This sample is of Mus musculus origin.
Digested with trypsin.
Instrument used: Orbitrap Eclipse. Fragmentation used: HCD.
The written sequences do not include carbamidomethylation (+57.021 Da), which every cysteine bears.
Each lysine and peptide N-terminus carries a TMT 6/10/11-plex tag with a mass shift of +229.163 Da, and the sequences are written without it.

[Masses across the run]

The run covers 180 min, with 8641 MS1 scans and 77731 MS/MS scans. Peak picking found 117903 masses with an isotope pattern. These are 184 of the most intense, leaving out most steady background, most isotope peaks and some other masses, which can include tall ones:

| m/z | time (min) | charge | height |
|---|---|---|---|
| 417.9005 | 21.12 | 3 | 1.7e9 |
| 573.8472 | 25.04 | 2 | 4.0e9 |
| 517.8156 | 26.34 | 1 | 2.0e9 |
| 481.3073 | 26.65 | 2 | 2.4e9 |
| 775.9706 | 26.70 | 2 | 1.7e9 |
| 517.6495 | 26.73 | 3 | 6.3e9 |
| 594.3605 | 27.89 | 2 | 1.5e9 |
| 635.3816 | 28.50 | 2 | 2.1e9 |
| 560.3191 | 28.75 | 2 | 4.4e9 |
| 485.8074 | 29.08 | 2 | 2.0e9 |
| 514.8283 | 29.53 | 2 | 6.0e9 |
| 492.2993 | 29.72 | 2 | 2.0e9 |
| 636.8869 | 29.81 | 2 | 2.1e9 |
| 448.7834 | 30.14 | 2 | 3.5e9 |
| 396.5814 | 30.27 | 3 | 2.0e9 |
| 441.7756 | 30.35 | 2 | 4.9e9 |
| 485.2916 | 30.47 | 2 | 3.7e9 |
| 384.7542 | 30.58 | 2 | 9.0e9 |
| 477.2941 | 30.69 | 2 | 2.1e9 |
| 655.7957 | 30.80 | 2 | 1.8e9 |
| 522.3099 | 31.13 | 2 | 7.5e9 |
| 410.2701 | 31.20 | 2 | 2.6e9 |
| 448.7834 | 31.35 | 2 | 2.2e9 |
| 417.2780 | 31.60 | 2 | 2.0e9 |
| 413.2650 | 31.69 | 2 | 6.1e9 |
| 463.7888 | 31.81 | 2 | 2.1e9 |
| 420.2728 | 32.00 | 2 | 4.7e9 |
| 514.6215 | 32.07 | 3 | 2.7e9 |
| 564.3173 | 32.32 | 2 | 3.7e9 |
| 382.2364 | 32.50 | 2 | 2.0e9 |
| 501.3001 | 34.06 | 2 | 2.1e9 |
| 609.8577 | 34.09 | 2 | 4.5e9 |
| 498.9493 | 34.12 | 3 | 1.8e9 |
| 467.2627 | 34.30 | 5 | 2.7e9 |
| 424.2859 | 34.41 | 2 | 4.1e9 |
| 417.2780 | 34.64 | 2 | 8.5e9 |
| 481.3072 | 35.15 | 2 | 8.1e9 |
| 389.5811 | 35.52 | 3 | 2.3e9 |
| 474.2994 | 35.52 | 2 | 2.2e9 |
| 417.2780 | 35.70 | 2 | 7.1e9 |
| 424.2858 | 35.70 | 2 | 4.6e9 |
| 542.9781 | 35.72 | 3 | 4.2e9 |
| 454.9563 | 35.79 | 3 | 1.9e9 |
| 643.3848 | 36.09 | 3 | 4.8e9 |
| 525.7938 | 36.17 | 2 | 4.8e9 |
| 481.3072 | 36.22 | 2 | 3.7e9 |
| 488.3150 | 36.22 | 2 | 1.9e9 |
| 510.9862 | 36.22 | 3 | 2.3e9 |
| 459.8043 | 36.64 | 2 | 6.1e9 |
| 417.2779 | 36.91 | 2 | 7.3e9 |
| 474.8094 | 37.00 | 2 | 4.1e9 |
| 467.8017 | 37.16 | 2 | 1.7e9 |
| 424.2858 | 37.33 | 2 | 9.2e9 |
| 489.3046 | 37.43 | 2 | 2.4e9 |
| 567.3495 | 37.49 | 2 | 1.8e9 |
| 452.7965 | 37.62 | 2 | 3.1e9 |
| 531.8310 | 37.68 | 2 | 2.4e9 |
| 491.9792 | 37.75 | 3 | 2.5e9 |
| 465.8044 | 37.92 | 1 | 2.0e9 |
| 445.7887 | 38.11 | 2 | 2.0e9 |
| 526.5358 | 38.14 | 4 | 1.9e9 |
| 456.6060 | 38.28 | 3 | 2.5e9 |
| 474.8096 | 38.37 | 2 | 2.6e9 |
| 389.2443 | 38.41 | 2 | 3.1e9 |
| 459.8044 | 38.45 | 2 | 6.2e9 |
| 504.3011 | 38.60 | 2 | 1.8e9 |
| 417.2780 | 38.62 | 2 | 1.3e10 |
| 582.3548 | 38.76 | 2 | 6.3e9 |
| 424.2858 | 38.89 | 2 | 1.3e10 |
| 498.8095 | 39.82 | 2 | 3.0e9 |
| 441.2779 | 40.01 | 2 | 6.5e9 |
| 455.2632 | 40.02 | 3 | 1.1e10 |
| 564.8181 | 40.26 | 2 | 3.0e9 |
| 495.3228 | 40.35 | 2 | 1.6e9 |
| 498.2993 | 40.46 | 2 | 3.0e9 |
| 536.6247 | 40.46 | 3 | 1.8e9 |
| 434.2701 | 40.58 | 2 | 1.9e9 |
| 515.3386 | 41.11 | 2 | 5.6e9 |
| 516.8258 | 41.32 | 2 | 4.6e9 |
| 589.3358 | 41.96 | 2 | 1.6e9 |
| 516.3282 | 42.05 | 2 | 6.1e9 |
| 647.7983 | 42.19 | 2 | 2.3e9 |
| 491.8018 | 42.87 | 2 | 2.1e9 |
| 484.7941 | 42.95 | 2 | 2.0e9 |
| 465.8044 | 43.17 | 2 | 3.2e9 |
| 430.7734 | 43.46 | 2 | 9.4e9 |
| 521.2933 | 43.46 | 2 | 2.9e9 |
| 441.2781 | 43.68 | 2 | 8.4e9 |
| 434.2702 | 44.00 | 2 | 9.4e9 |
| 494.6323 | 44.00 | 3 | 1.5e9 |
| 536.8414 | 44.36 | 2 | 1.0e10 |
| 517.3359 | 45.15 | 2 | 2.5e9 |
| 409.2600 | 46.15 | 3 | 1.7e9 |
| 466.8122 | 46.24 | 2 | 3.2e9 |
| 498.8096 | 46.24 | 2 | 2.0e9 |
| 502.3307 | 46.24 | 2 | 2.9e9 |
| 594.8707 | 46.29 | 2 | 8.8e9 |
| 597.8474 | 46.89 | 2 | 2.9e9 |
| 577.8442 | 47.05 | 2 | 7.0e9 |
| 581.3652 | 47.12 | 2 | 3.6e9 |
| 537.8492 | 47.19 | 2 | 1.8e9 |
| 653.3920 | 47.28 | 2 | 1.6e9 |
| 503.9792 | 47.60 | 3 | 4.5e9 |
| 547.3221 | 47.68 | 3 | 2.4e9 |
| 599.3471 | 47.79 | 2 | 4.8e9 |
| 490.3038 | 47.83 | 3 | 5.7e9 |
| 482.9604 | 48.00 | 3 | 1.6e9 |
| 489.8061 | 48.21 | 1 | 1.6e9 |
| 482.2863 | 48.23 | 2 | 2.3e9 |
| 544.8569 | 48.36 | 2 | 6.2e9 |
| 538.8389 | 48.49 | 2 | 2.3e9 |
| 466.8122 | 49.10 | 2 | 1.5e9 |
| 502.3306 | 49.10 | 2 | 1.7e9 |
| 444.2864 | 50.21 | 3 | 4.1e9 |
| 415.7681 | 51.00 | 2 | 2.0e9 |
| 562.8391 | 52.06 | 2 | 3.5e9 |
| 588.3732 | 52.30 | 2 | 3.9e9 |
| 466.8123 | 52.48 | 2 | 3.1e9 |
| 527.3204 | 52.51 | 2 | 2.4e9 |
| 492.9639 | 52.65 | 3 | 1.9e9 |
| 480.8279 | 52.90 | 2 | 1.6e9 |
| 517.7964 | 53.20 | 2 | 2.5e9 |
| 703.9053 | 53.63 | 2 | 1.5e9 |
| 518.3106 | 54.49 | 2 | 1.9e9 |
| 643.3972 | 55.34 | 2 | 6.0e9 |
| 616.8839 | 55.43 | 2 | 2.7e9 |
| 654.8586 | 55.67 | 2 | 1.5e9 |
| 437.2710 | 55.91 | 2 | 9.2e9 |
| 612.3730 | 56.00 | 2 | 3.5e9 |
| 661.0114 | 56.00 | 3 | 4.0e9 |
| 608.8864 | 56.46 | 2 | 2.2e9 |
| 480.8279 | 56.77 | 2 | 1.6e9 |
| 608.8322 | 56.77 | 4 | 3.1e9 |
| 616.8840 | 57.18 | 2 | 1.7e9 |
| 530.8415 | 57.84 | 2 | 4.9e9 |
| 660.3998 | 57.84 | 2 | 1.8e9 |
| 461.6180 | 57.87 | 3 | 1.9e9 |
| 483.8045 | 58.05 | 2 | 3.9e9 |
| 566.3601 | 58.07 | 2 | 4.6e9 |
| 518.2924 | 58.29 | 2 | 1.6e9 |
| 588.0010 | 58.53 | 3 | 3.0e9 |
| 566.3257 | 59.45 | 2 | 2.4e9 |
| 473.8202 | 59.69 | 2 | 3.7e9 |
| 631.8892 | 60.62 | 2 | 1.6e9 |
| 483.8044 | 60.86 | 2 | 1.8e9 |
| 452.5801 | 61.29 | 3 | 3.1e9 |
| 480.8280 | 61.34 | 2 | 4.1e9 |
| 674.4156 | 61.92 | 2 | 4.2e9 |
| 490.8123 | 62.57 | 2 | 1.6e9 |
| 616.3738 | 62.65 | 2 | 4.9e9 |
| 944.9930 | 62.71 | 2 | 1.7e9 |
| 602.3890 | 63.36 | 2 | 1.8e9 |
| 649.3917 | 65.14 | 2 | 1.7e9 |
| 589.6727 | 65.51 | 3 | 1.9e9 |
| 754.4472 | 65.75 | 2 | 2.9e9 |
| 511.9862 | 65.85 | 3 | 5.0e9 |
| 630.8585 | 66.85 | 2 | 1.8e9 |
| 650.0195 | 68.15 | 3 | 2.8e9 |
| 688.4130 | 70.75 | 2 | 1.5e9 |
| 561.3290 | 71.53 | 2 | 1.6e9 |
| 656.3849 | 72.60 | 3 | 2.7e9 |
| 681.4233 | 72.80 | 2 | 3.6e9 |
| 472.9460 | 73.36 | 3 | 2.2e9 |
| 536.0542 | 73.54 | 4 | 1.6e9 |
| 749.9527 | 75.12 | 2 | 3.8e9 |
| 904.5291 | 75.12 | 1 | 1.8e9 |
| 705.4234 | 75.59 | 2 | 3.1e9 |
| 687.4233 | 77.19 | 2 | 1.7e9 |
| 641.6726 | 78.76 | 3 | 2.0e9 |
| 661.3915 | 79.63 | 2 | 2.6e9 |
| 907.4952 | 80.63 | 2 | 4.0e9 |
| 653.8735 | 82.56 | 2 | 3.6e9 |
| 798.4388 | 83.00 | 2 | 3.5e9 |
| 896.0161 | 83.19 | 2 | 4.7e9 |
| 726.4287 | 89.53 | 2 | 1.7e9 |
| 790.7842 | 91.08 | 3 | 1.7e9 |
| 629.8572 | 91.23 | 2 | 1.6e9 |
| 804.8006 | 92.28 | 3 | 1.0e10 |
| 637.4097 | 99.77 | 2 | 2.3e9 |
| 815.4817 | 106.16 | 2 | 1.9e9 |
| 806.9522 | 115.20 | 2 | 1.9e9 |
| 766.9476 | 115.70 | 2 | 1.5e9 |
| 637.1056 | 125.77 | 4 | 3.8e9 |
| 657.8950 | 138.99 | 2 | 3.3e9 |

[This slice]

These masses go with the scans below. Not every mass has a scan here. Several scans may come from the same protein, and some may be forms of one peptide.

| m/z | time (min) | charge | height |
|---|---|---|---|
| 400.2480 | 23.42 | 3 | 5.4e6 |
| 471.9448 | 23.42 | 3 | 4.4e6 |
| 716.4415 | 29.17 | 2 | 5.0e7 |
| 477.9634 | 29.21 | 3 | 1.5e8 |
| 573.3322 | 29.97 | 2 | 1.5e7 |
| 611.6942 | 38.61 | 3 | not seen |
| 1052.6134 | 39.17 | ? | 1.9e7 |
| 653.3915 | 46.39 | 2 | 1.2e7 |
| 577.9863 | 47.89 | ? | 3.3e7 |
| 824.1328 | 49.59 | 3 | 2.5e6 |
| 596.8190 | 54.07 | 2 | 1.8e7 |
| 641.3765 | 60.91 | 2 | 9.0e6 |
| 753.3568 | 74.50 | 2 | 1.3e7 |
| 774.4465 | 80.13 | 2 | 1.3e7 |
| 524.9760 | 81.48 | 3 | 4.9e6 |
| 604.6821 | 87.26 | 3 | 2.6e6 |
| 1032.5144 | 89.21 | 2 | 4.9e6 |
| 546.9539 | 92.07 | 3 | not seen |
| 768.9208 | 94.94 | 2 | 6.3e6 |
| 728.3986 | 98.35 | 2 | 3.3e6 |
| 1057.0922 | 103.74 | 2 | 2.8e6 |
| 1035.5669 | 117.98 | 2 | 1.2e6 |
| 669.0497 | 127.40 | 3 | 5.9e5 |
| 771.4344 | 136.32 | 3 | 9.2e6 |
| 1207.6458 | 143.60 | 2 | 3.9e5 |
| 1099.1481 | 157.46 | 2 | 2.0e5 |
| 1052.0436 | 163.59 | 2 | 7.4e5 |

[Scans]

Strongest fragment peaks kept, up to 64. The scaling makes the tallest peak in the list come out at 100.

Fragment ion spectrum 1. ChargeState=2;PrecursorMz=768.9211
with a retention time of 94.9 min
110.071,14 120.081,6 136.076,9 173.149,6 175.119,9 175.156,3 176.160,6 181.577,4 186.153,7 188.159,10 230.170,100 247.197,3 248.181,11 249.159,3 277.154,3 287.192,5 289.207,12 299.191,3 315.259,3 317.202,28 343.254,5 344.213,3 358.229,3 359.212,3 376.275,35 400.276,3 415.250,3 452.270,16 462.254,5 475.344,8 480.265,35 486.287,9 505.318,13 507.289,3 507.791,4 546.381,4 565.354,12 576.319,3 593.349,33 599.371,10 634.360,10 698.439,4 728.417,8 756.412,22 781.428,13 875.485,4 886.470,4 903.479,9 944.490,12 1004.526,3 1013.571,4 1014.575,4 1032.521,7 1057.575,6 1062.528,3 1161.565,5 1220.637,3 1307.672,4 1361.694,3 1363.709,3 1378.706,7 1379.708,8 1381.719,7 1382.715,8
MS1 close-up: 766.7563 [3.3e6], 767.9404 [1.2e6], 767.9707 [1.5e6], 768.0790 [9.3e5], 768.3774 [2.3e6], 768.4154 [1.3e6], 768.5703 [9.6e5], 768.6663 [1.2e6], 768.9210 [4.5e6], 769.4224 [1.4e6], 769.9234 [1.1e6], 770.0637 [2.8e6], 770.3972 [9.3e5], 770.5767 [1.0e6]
Ion assignments: 120.081 imm(F), 136.076 imm(Y), 230.170 whole tag, 249.159 int YL-CO, 277.154 int YL, 289.207 a1, 317.202 b1, 376.275 y1, 452.270 a2, 462.254 b2-H2O, 480.265 b2, 505.318 y2, 565.354 a3, 593.349 b3, 634.360 y3, 728.417 a4, 756.412 b4, 781.428 y4, 875.485 a5, 903.479 b5, 944.490 y5, 1004.526 a6, 1032.521 b6, 1057.575 y6, 1161.565 b7, 1220.637 y7
Match: SYLYFEEK (very strong)

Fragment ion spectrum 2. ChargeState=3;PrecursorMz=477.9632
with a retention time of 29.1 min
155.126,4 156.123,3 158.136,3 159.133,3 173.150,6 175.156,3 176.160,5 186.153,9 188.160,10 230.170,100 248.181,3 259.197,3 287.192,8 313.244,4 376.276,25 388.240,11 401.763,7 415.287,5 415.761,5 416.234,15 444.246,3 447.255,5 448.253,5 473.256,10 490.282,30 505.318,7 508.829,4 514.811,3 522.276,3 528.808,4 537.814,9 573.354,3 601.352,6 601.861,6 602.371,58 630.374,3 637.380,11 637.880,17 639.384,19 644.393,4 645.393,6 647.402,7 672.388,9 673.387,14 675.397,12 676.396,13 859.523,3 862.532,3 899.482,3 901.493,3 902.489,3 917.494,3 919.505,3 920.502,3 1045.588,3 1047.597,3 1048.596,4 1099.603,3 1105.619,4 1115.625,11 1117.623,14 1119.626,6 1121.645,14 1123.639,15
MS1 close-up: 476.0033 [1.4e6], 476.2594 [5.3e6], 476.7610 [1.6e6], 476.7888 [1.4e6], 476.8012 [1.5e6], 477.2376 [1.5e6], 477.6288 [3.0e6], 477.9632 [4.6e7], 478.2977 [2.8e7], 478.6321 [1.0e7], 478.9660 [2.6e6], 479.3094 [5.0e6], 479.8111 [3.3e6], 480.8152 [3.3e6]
Ion assignments: 230.170 whole tag, 259.197 a1, 287.192 b1, 376.276 y1, 388.240 a2, 415.761 b4^2, 416.234 b2, 473.256 b3, 505.318 y2, 508.829 y5^2, 528.808 b6^2, 573.354 y6^2, 602.371 y3
Match: GEGKPEK (very strong)

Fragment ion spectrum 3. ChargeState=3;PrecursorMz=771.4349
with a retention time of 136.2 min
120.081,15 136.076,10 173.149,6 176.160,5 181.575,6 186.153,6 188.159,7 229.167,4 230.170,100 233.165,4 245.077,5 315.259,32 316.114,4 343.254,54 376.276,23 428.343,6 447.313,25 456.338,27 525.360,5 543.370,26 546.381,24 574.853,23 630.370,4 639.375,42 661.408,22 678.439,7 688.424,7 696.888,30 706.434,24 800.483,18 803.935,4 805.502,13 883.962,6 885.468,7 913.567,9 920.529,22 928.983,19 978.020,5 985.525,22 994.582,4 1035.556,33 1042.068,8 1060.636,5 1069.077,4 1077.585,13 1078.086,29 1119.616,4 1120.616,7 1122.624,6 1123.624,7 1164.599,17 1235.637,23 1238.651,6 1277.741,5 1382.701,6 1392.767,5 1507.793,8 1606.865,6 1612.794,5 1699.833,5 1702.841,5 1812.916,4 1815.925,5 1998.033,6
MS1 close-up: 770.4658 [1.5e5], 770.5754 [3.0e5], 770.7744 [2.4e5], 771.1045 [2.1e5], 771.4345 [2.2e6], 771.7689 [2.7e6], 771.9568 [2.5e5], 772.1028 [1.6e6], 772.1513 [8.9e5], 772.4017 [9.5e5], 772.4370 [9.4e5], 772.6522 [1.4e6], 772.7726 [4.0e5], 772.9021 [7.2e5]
Ion assignments: 120.081 imm(F), 136.076 imm(Y), 230.170 whole tag, 245.077 int DE, 315.259 a1, 316.114 int DEA, 343.254 b1, 376.276 y1, 428.343 a2, 447.313 y2, 456.338 b2, 525.360 b3-H2O, 543.370 b3, 546.381 y3, 574.853 y8^2, 630.370 y9-H2O^2, 639.375 y9^2, 661.408 y4, 678.439 a4, 688.424 b4-H2O, 696.888 y10^2, 706.434 b4, 800.483 y5-NH3, 803.935 y12^2, 805.502 b5, 883.962 b13^2, 885.468 y13^2, 913.567 y6-NH3, 920.529 b6, 928.983 y14^2, 985.525 y15^2, 1035.556 b7, 1060.636 y7-NH3, 1164.599 b8, 1235.637 b9, 1277.741 y9, 1382.701 b10, 1392.767 y10, 1507.793 y11, 1606.865 y12
Match: LLSYVDDEAFIRDVAK (very strong)

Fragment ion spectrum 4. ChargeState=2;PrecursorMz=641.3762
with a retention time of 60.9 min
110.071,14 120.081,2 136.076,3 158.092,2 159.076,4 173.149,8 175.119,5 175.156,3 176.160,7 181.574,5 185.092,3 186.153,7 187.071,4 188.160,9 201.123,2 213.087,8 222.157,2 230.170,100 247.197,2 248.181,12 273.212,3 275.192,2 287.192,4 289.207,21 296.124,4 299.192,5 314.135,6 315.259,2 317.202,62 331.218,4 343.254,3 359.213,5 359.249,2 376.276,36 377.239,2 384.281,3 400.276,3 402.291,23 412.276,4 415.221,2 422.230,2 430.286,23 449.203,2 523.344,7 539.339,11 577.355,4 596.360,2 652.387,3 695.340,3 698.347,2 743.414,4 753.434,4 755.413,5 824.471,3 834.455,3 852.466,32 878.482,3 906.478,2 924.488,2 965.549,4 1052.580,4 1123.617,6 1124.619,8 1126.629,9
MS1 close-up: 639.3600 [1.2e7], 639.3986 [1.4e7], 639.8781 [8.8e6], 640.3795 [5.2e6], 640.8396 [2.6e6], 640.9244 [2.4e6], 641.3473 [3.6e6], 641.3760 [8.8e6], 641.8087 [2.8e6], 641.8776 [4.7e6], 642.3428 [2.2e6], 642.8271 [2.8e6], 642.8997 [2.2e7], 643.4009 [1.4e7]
Ion assignments: 136.076 imm(Y), 185.092 int PD-CO, 213.087 int PD, 230.170 whole tag, 289.207 a1, 296.124 int PDT-H2O, 314.135 int PDT, 317.202 b1, 359.249 y1-NH3, 376.276 y1, 402.291 a2, 412.276 b2-H2O, 430.286 b2, 539.339 y2, 743.414 b5, 755.413 y4, 834.455 y5-H2O, 852.466 y5, 878.482 a6, 906.478 b6, 965.549 y6
Match: SLPDTYK (strong)

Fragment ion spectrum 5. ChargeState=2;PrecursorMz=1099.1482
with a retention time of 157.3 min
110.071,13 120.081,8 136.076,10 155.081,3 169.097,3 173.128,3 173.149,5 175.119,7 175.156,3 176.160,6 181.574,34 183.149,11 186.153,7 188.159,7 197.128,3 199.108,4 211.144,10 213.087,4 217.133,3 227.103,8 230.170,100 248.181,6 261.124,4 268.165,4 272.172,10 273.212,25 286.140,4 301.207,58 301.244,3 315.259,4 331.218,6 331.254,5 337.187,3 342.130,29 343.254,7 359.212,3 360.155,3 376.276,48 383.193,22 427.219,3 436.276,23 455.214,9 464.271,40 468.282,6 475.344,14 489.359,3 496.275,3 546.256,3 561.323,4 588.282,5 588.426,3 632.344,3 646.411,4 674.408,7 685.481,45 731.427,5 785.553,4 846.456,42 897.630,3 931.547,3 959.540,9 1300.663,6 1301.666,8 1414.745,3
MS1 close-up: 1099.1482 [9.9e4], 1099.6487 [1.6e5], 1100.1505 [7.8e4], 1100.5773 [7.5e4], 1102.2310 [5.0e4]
Ion assignments: 136.076 imm(Y), 183.149 int PL-CO, 197.128 int VP, 199.108 int PE-CO, 211.144 int PL, 227.103 int PE, 230.170 whole tag, 261.124 int YP, 268.165 int PLG, 273.212 a1, 286.140 int LGD, 301.207 b1, 342.130 int PED, 376.276 y1, 383.193 int PLGD, 436.276 a2, 455.214 int DIPE, 464.271 b2, 475.344 y2, 496.275 int PLGDI, 561.323 b3, 588.426 y3, 646.411 a4, 674.408 b4, 685.481 y4, 731.427 b5, 846.456 b6, 897.630 y6, 931.547 a7, 959.540 b7, 1300.663 b10, 1301.666 b10 M+1
Match: AYPLGDIPEDLVPLVK (very strong)

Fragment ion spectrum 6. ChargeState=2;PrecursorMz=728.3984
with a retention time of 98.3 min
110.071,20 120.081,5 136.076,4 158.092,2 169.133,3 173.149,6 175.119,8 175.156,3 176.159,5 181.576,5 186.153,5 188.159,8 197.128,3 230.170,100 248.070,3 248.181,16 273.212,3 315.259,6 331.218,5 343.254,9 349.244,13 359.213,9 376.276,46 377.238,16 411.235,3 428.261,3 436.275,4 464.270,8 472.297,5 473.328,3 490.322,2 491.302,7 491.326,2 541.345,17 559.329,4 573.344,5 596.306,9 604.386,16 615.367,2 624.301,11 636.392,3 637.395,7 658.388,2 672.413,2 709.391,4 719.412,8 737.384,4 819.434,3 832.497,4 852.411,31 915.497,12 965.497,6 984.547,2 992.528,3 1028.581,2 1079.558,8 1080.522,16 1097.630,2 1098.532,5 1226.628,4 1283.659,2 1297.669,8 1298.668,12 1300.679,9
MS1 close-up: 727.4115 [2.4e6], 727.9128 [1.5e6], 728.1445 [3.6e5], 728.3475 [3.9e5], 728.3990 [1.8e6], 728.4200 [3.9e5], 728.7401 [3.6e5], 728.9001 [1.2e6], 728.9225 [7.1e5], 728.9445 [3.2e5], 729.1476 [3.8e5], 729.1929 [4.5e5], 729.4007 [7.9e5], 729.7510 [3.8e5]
Ion assignments: 120.081 imm(F), 230.170 whole tag, 349.244 a1, 376.276 y1, 377.238 b1, 436.275 a2, 464.270 b2, 491.302 y2, 596.306 a3, 604.386 y3, 624.301 b3, 709.391 a4, 719.412 y4, 737.384 b4, 832.497 y5, 852.411 b5, 965.497 b6, 992.528 y6, 1079.558 y7, 1080.522 b7
Match: FSCLDLDK (very strong)

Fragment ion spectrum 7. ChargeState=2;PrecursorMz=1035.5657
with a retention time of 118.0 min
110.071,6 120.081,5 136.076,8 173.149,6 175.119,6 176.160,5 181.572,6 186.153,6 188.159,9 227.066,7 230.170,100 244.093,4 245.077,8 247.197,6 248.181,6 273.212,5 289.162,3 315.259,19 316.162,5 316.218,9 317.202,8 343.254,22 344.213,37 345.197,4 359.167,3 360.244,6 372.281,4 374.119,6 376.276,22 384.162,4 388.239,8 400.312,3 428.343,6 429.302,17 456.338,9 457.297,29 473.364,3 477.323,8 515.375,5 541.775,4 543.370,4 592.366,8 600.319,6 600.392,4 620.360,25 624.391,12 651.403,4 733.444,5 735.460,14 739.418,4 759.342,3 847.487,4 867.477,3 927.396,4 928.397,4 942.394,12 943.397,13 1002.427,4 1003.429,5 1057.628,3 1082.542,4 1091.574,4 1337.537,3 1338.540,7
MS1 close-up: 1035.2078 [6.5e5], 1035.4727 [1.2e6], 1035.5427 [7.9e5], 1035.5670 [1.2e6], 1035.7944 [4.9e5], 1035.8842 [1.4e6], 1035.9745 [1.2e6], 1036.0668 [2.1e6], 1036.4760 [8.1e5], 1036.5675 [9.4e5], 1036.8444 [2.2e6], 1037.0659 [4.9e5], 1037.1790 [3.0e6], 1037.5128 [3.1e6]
Ion assignments: 120.081 imm(F), 136.076 imm(Y), 230.170 whole tag, 316.218 a1, 344.213 b1, 376.276 y1, 429.302 a2, 457.297 b2, 477.323 y2, 592.366 a3, 620.360 b3, 624.391 y3, 733.444 b4, 739.418 y4, 847.487 b5, 867.477 y5
Match: NLYINNELQDFTK (very strong)

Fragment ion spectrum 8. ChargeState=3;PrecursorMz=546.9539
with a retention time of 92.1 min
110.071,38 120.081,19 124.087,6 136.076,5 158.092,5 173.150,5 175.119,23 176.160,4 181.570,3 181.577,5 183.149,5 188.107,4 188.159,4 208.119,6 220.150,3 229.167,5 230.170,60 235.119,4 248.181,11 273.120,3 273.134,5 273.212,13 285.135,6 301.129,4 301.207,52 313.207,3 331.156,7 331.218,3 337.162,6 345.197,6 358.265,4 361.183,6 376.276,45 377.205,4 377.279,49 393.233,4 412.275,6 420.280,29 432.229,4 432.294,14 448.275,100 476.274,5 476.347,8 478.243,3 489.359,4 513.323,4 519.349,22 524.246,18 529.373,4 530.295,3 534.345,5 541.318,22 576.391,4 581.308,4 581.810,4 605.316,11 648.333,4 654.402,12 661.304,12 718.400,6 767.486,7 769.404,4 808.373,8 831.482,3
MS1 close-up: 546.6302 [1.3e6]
Ion assignments: 110.071 imm(H), 120.081 imm(F), 136.076 imm(Y), 158.092 y1-NH3, 175.119 y1, 230.170 whole tag, 273.120 y2-NH3, 331.156 y5^2, 361.183 y3, 377.205 b1, 412.275 b2-CH4SO, 448.275 a2, 476.274 b2, 524.246 y4, 541.318 b3-CH4SO, 605.316 b3, 654.402 b4-CH4SO, 661.304 y5, 718.400 b4, 767.486 b5-CH4SO, 808.373 y6, 831.482 b5
Match: M[+15.9949]VEILFHYADR (very strong)

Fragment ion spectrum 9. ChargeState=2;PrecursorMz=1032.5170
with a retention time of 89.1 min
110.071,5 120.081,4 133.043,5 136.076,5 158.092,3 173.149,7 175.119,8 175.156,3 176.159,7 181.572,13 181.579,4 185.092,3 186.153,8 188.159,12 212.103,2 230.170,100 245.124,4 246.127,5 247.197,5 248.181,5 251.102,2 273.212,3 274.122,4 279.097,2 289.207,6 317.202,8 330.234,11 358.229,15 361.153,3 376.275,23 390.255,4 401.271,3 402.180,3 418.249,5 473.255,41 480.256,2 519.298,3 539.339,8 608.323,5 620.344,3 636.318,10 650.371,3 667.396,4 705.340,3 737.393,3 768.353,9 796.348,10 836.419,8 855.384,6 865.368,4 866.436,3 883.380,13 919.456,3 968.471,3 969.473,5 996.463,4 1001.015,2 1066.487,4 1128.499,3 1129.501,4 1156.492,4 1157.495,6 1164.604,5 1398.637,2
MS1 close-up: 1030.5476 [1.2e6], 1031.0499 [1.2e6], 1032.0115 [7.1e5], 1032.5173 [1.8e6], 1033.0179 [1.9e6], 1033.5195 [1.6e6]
Ion assignments: 133.043 imm(C(cam)), 136.076 imm(Y), 230.170 whole tag, 330.234 a1, 358.229 b1, 361.153 int CSI, 376.275 y1, 402.180 int CLQ, 473.255 b2, 539.339 y2, 608.323 a3, 636.318 b3, 650.371 y3-NH3, 667.396 y3, 768.353 a4, 796.348 b4, 855.384 a5, 865.368 b5-H2O, 883.380 b5, 968.471 a6, 996.463 b6, 1128.499 a7, 1156.492 b7, 1157.495 b7 M+1
Match: QDYCSICLQQYK (very strong)
Probably co-isolated: STTTTDM[+15.9949]ITEVGTAFSR/2 at m/z 1032.01, with 175.119 y1, 418.249 b2, 480.256 y4, 519.298 b3, 620.344 b4, 737.393 y7, 836.419 b6, 866.436 y8

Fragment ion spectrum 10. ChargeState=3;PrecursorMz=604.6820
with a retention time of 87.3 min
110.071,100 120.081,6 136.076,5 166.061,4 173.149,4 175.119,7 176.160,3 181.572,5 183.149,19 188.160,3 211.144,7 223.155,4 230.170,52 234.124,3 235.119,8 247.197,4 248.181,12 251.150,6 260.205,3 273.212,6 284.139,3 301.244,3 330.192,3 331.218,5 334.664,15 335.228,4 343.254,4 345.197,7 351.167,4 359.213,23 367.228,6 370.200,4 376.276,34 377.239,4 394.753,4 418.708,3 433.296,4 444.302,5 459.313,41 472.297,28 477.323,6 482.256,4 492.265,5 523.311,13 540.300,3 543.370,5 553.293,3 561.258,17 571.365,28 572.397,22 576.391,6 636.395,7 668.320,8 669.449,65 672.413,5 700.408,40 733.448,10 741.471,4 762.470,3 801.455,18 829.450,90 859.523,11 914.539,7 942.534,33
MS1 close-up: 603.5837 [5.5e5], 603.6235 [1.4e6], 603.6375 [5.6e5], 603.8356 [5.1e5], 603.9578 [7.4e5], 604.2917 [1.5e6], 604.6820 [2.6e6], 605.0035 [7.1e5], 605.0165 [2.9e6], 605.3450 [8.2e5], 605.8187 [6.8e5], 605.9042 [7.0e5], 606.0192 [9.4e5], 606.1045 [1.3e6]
Ion assignments: 110.071 imm(H), 183.149 int PL-CO, 211.144 int PL, 223.155 int LH-CO, 230.170 whole tag, 235.119 int HP, 251.150 int LH, 331.218 a1, 335.228 y4-CH4SO^2, 359.213 b1, 367.228 y4^2, 376.276 y1, 444.302 a2, 459.313 y2-CH4SO, 472.297 b2, 523.311 y2, 540.300 b7^2, 543.370 a3, 571.365 b3, 572.397 y3-CH4SO, 636.395 y3, 669.449 y4-CH4SO, 672.413 a4, 700.408 b4, 733.448 y4, 801.455 a5, 829.450 b5, 914.539 a6, 942.534 b6
Match: ELVEELHPLM[+15.9949]K (very strong)

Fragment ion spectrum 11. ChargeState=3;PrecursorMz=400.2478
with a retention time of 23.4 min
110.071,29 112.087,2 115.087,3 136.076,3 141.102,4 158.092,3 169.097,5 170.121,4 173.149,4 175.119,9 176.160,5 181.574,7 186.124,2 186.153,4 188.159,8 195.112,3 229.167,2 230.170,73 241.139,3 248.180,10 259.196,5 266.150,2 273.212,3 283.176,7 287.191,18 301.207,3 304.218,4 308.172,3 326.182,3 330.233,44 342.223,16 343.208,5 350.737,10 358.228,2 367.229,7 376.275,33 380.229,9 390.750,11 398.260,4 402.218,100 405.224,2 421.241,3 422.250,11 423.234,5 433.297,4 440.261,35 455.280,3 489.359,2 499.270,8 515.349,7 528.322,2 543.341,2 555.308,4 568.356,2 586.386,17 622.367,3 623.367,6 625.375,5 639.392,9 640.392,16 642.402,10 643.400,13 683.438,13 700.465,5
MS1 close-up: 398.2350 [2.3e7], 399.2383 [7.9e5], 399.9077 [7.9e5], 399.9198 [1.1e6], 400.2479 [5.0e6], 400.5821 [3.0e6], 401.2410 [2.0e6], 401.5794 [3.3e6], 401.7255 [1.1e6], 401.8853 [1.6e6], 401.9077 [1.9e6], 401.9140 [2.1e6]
Ion assignments: 112.087 imm(R-NH3), 230.170 whole tag, 259.196 a1, 266.150 int PPA, 287.191 b1, 342.223 y4-NH3^2, 350.737 y4^2, 376.275 y1, 390.750 y5-NH3^2, 402.218 b2, 422.250 int PPAR, 499.270 b3, 515.349 y2-NH3, 586.386 y3-NH3, 683.438 y4-NH3, 700.465 y4
Match: GDPPARK (very weak)

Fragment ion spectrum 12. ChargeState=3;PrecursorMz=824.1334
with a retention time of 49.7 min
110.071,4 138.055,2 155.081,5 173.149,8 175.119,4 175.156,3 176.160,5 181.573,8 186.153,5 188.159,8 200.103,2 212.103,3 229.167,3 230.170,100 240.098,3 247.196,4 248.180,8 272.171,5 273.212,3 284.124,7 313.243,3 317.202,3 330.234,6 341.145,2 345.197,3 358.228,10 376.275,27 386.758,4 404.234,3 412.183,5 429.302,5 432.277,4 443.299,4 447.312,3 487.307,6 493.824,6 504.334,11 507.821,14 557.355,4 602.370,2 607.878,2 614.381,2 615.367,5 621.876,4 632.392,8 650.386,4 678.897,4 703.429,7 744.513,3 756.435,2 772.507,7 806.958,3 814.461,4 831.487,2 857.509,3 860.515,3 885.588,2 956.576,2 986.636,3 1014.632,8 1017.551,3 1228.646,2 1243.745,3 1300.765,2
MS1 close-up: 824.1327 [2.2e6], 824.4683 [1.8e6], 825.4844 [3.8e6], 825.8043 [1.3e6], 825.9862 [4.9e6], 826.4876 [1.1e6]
Ion assignments: 212.103 int GGP, 230.170 whole tag, 284.124 int PGE, 330.234 a1, 341.145 int EGGP, 358.228 b1, 376.275 y1, 386.758 b3^2, 412.183 int PGEQ, 443.299 b4^2, 487.307 y2-NH3, 504.334 y2, 507.821 b5^2, 557.355 b6^2, 614.381 y3-H2O, 615.367 y3-NH3, 621.876 b7^2, 632.392 y3, 650.386 b8^2, 678.897 b9^2, 703.429 y4, 744.513 a3, 772.507 b3, 814.461 y5-NH3, 831.487 y5, 885.588 b4, 986.636 a5, 1014.632 b5, 1017.551 y7, 1228.646 y10
Match: QGKLEVEGGPGEQAQQK (very strong)

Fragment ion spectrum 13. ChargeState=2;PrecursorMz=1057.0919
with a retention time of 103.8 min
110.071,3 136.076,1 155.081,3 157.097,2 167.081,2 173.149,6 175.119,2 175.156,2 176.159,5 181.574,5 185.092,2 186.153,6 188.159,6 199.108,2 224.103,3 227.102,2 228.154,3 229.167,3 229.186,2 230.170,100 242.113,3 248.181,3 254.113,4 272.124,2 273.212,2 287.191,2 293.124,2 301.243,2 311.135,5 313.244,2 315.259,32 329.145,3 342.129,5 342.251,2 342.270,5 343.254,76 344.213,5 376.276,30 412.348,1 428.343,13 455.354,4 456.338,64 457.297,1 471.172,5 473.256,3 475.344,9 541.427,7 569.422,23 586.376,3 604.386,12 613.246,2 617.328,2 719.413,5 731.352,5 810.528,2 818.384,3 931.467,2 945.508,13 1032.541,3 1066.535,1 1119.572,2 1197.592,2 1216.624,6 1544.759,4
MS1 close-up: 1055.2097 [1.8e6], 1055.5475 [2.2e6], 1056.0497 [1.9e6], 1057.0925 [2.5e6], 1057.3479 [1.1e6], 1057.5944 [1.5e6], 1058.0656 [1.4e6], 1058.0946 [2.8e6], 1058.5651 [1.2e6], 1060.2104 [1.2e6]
Ion assignments: 155.081 int PG, 157.097 int SP-CO, 167.081 int SP-H2O, 185.092 int SP, 199.108 int PE-CO, 224.103 int PGS-H2O, 227.102 int PE, 230.170 whole tag, 242.113 int PGS, 254.113 int SSP-H2O, 272.124 int SSP, 315.259 a1, 329.145 int PGSS, 342.129 int PED, 343.254 b1, 376.276 y1, 428.343 a2, 456.338 b2, 471.172 int PEDE, 475.344 y2, 541.427 a3, 569.422 b3, 586.376 y3-H2O, 604.386 y3, 613.246 int PSSPED, 719.413 y4, 810.528 b6, 945.508 y6, 1032.541 y7, 1119.572 y8, 1216.624 y9, 1544.759 y13
Match: LLLPGSSPSSPEDEVK (very strong)

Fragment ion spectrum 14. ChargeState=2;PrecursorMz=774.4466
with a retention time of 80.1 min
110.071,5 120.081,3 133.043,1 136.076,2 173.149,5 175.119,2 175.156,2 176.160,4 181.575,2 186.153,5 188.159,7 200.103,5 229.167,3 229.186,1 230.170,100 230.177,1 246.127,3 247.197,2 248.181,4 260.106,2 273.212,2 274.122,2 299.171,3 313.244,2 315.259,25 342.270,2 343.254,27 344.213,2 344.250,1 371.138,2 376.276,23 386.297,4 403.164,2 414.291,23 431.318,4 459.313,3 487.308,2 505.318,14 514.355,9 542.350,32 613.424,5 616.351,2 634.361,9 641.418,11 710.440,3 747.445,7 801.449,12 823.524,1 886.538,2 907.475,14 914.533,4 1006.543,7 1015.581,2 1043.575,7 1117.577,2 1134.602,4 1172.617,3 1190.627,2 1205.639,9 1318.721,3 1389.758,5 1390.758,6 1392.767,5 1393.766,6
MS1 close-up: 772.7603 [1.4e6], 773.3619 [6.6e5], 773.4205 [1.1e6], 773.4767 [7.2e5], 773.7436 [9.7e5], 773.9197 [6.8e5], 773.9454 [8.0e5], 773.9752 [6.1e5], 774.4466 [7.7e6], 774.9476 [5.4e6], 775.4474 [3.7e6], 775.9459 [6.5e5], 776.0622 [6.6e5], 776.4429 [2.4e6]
Ion assignments: 133.043 imm(C(cam)), 200.103 int AQ, 230.170 whole tag, 246.127 int CL-CO, 260.106 int VC, 274.122 int CL, 299.171 int AQV, 315.259 a1, 343.254 b1, 376.276 y1, 386.297 a2, 403.164 int CLE, 414.291 b2, 487.308 y2-H2O, 505.318 y2, 514.355 a3, 542.350 b3, 613.424 a4, 616.351 y3-H2O, 634.361 y3, 641.418 b4, 747.445 y4, 801.449 b5, 886.538 a6, 907.475 y5, 914.533 b6, 1006.543 y6, 1015.581 a7, 1043.575 b7, 1117.577 y7-NH3, 1134.602 y7, 1172.617 b8, 1205.639 y8
Match: IAQVCLEEK (very strong)

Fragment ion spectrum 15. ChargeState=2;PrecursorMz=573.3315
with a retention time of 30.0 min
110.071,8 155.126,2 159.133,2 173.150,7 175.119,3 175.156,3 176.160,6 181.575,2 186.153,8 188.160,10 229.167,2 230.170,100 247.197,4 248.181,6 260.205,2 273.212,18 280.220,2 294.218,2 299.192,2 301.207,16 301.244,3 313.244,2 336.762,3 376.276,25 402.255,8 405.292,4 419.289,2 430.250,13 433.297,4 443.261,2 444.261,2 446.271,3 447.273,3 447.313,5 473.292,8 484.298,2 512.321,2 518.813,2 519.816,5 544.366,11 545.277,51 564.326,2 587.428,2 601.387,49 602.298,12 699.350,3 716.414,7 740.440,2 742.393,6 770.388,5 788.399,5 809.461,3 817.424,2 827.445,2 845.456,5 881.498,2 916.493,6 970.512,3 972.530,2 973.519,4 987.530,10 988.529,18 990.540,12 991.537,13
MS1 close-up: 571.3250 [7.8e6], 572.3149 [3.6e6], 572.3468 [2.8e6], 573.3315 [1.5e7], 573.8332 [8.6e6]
Ion assignments: 230.170 whole tag, 273.212 a1, 301.207 b1, 376.276 y1, 402.255 a2, 430.250 b2, 447.313 y2, 544.366 y3, 545.277 b3, 564.326 precursor-H2O^2, 601.387 y4, 602.298 b4, 699.350 b5, 716.414 y5, 742.393 a6, 770.388 b6, 827.445 y6-H2O, 845.456 y6
Match: AEDGPAK (very strong)

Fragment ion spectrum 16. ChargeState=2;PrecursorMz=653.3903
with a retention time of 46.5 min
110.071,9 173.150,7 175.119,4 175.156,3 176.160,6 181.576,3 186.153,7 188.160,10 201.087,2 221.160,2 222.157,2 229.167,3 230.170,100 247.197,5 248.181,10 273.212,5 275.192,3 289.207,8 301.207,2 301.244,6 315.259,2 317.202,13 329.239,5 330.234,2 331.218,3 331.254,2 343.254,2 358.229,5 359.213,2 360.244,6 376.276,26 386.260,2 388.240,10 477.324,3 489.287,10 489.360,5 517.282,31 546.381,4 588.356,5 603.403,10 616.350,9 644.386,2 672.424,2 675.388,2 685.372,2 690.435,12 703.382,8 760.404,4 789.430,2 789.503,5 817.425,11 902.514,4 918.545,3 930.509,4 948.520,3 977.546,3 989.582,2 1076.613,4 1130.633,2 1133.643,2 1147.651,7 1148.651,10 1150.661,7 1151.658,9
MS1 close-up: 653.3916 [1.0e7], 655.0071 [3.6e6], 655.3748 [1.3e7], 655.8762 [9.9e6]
Ion assignments: 201.087 int AE, 230.170 whole tag, 289.207 a1, 317.202 b1, 360.244 a2, 376.276 y1, 388.240 b2, 489.287 a3, 489.360 y2, 517.282 b3, 546.381 y3, 588.356 a4, 603.403 y4, 616.350 b4, 644.386 precursor-H2O^2, 672.424 y5-H2O, 675.388 a5, 685.372 b5-H2O, 690.435 y5, 703.382 b5, 760.404 b6, 789.430 a7, 789.503 y6, 817.425 b7, 902.514 a8, 918.545 y7, 930.509 b8, 989.582 y8
Match: SAEVSGGLK (very strong)

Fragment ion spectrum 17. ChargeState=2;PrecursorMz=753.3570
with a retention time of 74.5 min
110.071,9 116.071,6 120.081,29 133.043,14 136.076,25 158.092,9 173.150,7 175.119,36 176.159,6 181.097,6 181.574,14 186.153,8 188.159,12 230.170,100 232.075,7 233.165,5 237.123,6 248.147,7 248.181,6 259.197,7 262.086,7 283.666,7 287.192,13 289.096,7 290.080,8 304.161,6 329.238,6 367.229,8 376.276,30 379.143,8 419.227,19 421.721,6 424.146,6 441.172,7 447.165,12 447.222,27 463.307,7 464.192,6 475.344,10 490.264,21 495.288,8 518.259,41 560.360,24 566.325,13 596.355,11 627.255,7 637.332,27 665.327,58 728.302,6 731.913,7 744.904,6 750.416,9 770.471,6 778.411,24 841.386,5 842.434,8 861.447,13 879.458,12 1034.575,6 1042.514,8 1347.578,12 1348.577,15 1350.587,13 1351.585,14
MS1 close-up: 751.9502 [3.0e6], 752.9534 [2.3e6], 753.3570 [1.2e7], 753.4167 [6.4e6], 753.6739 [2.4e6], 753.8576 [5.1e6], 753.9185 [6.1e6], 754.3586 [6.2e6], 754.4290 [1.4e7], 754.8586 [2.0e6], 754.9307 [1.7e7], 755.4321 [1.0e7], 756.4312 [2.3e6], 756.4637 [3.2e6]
Ion assignments: 120.081 imm(F), 133.043 imm(C(cam)), 136.076 imm(Y), 158.092 y1-NH3, 175.119 y1, 230.170 whole tag, 232.075 int CA, 259.197 a1, 262.086 int CE-CO, 287.192 b1, 290.080 int CE, 304.161 y2, 379.143 int CAF, 419.227 a2, 447.165 y3-NH3, 447.222 b2, 464.192 y3, 490.264 a3, 518.259 b3, 627.255 y4, 637.332 a4, 665.327 b4, 728.302 y5, 750.416 a5, 778.411 b5, 841.386 y6, 861.447 b6-H2O, 879.458 b6, 1042.514 b7
Match: GCAFLTYCER (very strong)

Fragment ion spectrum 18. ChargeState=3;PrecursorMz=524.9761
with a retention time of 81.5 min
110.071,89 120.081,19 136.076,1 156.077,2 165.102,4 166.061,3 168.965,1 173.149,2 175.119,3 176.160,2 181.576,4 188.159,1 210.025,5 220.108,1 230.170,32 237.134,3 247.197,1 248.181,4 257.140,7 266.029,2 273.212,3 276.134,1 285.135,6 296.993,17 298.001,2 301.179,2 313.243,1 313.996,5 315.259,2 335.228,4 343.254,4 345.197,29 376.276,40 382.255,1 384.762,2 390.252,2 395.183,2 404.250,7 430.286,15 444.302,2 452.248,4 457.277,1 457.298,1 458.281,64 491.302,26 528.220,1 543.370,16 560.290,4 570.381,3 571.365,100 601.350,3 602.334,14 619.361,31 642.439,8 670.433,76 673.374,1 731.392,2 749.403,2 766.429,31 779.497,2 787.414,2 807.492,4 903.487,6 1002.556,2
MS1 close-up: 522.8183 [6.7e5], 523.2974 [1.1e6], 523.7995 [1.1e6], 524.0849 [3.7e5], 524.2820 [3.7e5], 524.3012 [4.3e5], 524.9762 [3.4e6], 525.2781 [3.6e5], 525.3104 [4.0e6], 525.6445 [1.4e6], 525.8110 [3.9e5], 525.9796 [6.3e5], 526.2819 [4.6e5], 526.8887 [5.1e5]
Ion assignments: 110.071 imm(H), 120.081 imm(F), 230.170 whole tag, 237.134 int VH, 257.140 int HF-CO, 276.134 int FQ, 285.135 int HF, 301.179 y3-H2O^2, 345.197 b1, 376.276 y1, 404.250 b5^2, 430.286 a2, 452.248 y5^2, 458.281 b2, 491.302 y2, 528.220 int HFQD, 543.370 a3, 571.365 b3, 601.350 y3-H2O, 602.334 y3-NH3, 619.361 y3, 642.439 a4, 670.433 b4, 749.403 y4-NH3, 766.429 y4, 779.497 a5, 807.492 b5, 903.487 y5, 1002.556 y6
Match: DLIVHFQDK (very strong)

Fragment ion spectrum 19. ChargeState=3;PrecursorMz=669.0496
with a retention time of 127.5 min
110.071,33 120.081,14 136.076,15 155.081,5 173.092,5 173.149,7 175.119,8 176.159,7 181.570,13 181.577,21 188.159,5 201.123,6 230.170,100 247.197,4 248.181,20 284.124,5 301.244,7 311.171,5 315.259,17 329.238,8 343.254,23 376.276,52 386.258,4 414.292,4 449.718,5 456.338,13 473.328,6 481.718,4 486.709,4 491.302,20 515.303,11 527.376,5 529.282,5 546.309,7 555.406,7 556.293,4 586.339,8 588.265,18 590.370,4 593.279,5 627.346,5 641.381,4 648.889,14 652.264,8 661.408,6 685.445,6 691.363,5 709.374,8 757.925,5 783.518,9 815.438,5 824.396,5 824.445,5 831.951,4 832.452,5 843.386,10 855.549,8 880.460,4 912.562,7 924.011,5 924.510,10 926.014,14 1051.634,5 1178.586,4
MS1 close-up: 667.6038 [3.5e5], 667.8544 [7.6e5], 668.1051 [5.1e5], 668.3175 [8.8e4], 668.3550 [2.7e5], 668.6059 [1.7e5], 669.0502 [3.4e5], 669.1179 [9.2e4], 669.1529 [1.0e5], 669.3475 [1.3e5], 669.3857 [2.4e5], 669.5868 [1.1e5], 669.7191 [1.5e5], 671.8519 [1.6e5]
Ion assignments: 230.170 whole tag, 315.259 a1, 343.254 b1, 376.276 y1, 456.338 b2, 491.302 y2, 555.406 b3, 648.889 b9^2, 691.363 y3-H2O, 709.374 y3, 757.925 b10^2, 783.518 b5, 815.438 b11^2, 824.396 y4, 831.951 y11^2, 832.452 y11^2 M+1, 912.562 b6, 1051.634 b7-NH3
Match: ILVDLERLDW[+31.9898]DK (strong)

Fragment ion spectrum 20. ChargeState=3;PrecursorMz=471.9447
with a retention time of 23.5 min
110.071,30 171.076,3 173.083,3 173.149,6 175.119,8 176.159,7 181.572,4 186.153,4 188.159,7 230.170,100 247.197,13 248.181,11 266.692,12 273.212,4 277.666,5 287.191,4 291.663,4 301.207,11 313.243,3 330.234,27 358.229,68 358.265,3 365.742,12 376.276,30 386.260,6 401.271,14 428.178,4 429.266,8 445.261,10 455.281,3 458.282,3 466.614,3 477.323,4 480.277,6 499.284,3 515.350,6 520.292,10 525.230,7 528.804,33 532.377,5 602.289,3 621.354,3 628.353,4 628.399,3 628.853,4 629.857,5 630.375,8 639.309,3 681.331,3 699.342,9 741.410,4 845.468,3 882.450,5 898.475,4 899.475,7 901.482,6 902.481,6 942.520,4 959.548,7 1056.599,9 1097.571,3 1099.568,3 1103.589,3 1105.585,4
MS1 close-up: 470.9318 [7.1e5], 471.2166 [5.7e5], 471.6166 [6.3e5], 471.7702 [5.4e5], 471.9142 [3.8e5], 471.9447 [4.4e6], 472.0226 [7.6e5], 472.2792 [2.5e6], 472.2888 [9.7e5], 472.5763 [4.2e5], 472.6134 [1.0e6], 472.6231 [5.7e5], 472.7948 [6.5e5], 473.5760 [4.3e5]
Ion assignments: 230.170 whole tag, 266.692 y2^2, 330.234 a1, 358.229 b1, 358.265 y1-H2O, 376.276 y1, 428.178 int PSQD, 455.281 b2, 480.277 y6^2, 515.350 y2-NH3, 520.292 y7-NH3^2, 525.230 int PPSQD, 528.804 y7^2, 532.377 y2, 621.354 b4-H2O, 630.375 y3-NH3, 681.331 int PPSQDR, 845.468 y5-NH3, 882.450 b6, 942.520 y6-NH3, 959.548 y6, 1056.599 y7
Match: QPPSQDRK (strong)

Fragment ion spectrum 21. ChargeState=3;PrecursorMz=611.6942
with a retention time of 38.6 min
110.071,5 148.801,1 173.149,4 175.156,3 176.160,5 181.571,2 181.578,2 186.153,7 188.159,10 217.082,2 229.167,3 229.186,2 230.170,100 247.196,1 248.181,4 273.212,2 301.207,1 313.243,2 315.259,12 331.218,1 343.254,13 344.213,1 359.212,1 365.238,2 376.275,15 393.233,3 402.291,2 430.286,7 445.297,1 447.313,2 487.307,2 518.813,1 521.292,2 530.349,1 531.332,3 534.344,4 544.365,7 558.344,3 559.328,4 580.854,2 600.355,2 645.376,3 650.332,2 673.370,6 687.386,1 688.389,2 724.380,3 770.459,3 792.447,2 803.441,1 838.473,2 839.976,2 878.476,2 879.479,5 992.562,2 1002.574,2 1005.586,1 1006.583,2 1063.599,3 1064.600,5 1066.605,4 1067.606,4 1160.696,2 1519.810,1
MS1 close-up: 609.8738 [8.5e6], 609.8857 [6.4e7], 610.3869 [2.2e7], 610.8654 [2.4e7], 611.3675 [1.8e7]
Ion assignments: 230.170 whole tag, 315.259 a1, 343.254 b1, 376.275 y1, 402.291 a2, 430.286 b2, 531.332 a3, 559.328 b3, 580.854 y6^2, 645.376 a4, 673.370 b4, 1160.696 y6
Match: LSENPSENKK (moderate)
Probably co-isolated: ISGAEGTK/2 at m/z 610.87, with 487.307 b3, 534.344 y3, 558.344 b4, 687.386 b5, 878.476 y7

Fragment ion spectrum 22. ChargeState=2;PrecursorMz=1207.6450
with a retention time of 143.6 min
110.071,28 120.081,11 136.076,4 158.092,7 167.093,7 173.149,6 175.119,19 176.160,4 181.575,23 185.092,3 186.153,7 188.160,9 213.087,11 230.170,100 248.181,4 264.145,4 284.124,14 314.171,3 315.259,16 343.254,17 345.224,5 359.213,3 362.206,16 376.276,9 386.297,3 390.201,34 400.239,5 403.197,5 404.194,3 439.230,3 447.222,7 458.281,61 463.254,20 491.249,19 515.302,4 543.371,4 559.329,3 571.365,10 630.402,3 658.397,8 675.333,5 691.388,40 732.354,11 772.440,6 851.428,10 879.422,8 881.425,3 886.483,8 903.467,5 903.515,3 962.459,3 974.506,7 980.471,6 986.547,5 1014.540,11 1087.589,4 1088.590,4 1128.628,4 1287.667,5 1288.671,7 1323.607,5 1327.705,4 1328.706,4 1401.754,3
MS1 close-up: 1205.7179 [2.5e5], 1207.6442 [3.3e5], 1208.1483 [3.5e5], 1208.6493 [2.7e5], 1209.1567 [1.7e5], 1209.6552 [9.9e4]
Ion assignments: 120.081 imm(F), 158.092 y1-NH3, 175.119 y1, 230.170 whole tag, 284.124 int APD, 314.171 int IAE, 315.259 a1, 343.254 b1, 345.224 y3, 404.194 int AFQG, 458.281 b2, 543.371 a3, 571.365 b3, 630.402 a4, 658.397 b4, 691.388 y6, 772.440 b5, 886.483 b6, 903.467 y8, 974.506 y9, 986.547 a7, 1014.540 b7, 1087.589 y10, 1088.590 y10 M+1, 1287.667 y12, 1288.671 y12 M+1, 1327.705 b10, 1328.706 b10 M+1
Match: IDLSNNQIAEIAPDAFQGLR (very strong)

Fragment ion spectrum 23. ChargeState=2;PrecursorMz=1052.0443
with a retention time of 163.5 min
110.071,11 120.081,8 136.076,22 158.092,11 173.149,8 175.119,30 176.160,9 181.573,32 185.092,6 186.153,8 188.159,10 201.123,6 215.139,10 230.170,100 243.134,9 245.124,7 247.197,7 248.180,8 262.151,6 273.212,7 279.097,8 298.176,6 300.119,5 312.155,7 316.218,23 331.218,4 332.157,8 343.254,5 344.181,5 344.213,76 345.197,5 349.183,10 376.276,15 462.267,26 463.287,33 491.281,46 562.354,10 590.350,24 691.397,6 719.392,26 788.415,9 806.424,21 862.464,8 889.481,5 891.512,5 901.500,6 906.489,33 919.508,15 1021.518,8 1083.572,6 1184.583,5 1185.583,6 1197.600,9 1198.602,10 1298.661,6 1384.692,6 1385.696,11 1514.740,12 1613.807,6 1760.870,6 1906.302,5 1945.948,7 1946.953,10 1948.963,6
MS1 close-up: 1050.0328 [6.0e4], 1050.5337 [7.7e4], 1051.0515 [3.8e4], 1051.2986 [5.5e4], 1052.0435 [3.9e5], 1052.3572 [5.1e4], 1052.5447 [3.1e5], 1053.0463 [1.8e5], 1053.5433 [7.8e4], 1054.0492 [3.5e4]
Ion assignments: 120.081 imm(F), 136.076 imm(Y), 158.092 y1-NH3, 175.119 y1, 201.123 int SL, 215.139 int TL, 230.170 whole tag, 243.134 int LE, 245.124 y2-NH3, 262.151 y2, 279.097 int YD, 316.218 a1, 332.157 y3-NH3, 344.181 int TLE, 344.213 b1, 349.183 y3, 462.267 y4, 463.287 a2, 491.281 b2, 562.354 a3, 590.350 b3, 691.397 a4, 719.392 b4, 788.415 b5-H2O, 806.424 b5, 891.512 a6, 901.500 b6-H2O, 906.489 y8, 919.508 b6, 1021.518 y9, 1184.583 y10, 1185.583 y10 M+1, 1197.600 b8, 1198.602 b8 M+1, 1384.692 y12
Match: NFVESLYDTTLELSSR (very strong)

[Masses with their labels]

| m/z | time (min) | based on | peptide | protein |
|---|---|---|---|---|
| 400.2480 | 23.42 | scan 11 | GDPPARK (only a guess) | Vps8, if the peptide is right |
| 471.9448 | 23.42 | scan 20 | QPPSQDRK | Celf4 |
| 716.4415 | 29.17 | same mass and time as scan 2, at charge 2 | GEGKPEK | Tceal5 |
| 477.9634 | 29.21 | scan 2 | GEGKPEK | Tceal5 |
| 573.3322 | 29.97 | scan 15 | AEDGPAK | Gap43 |
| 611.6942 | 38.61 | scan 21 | LSENPSENKK (uncertain) | Vps8, if the peptide is right |
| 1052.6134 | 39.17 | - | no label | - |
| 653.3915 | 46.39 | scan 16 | SAEVSGGLK | Atxn1l |
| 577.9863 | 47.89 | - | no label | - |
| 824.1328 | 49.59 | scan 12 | QGKLEVEGGPGEQAQQK | Tceal5 |
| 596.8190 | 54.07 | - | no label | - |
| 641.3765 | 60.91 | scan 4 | SLPDTYK | Ash2l |
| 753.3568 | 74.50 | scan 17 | GCAFLTYCER | Celf4 |
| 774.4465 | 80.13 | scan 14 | IAQVCLEEK | Fry |
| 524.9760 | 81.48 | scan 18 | DLIVHFQDK | Vps8 |
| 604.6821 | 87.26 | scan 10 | ELVEELHPLM[+15.9949]K | Fry |
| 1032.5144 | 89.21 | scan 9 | QDYCSICLQQYK | Vps8 |
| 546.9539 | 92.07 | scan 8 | M[+15.9949]VEILFHYADR | Vps8 |
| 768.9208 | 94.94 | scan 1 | SYLYFEEK | Ash2l |
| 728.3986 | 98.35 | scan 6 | FSCLDLDK | Vps8 |
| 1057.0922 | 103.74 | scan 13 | LLLPGSSPSSPEDEVK | Fry |
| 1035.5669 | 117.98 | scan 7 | NLYINNELQDFTK | Slit1 |
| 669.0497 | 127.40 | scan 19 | ILVDLERLDW[+31.9898]DK | Pygm |
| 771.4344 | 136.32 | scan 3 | LLSYVDDEAFIRDVAK | Pygm |
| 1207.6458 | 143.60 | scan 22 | IDLSNNQIAEIAPDAFQGLR | Slit1 |
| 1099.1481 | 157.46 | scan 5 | AYPLGDIPEDLVPLVK | Vps8 |
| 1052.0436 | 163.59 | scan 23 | NFVESLYDTTLELSSR | Fry |

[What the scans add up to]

- Scans 1 and 4: 2 peptides of Set1/Ash2 histone methyltransferase complex subunit ASH2 (Ash2l, Q91X20). These scans cover residues 496-502 and 511-518 of its 623 residues.
- Scans 2 and 12: 2 peptides of Transcription elongation factor A protein-like 5 (Tceal5, Q8CCT4). These scans cover residues 44-67 of its 200 residues.
- Scans 3 and 19: 2 peptides of Glycogen phosphorylase, muscle form (Pygm, Q9WUB3). These scans cover residues 353-364 and 522-537 of its 842 residues.
- Scans 5, 6, 8, 9 and 18: 5 peptides of Vacuolar protein sorting-associated protein 8 homolog (Vps8, Q0P5W1). These scans cover residues 36-43, 547-557, 636-644, 735-750 and 1254-1265 of its 1427 residues. Scans 11 and 21 may belong here too.
- Scans 7 and 22: 2 peptides of Slit homolog 1 protein (Slit1, Q80TR4). These scans cover residues 338-357 and 1313-1325 of its 1531 residues.
- Scans 10, 13, 14 and 23: 4 peptides of Protein furry homolog (Fry, E9Q8I9). These scans cover residues 339-354, 1000-1010, 1374-1389 and 2178-2186 of its 3020 residues.
- Scans 17 and 20: 2 peptides of CUGBP Elav-like family member 4 (Celf4, Q7TSY6). These scans cover residues 96-105 and 146-153 of its 486 residues.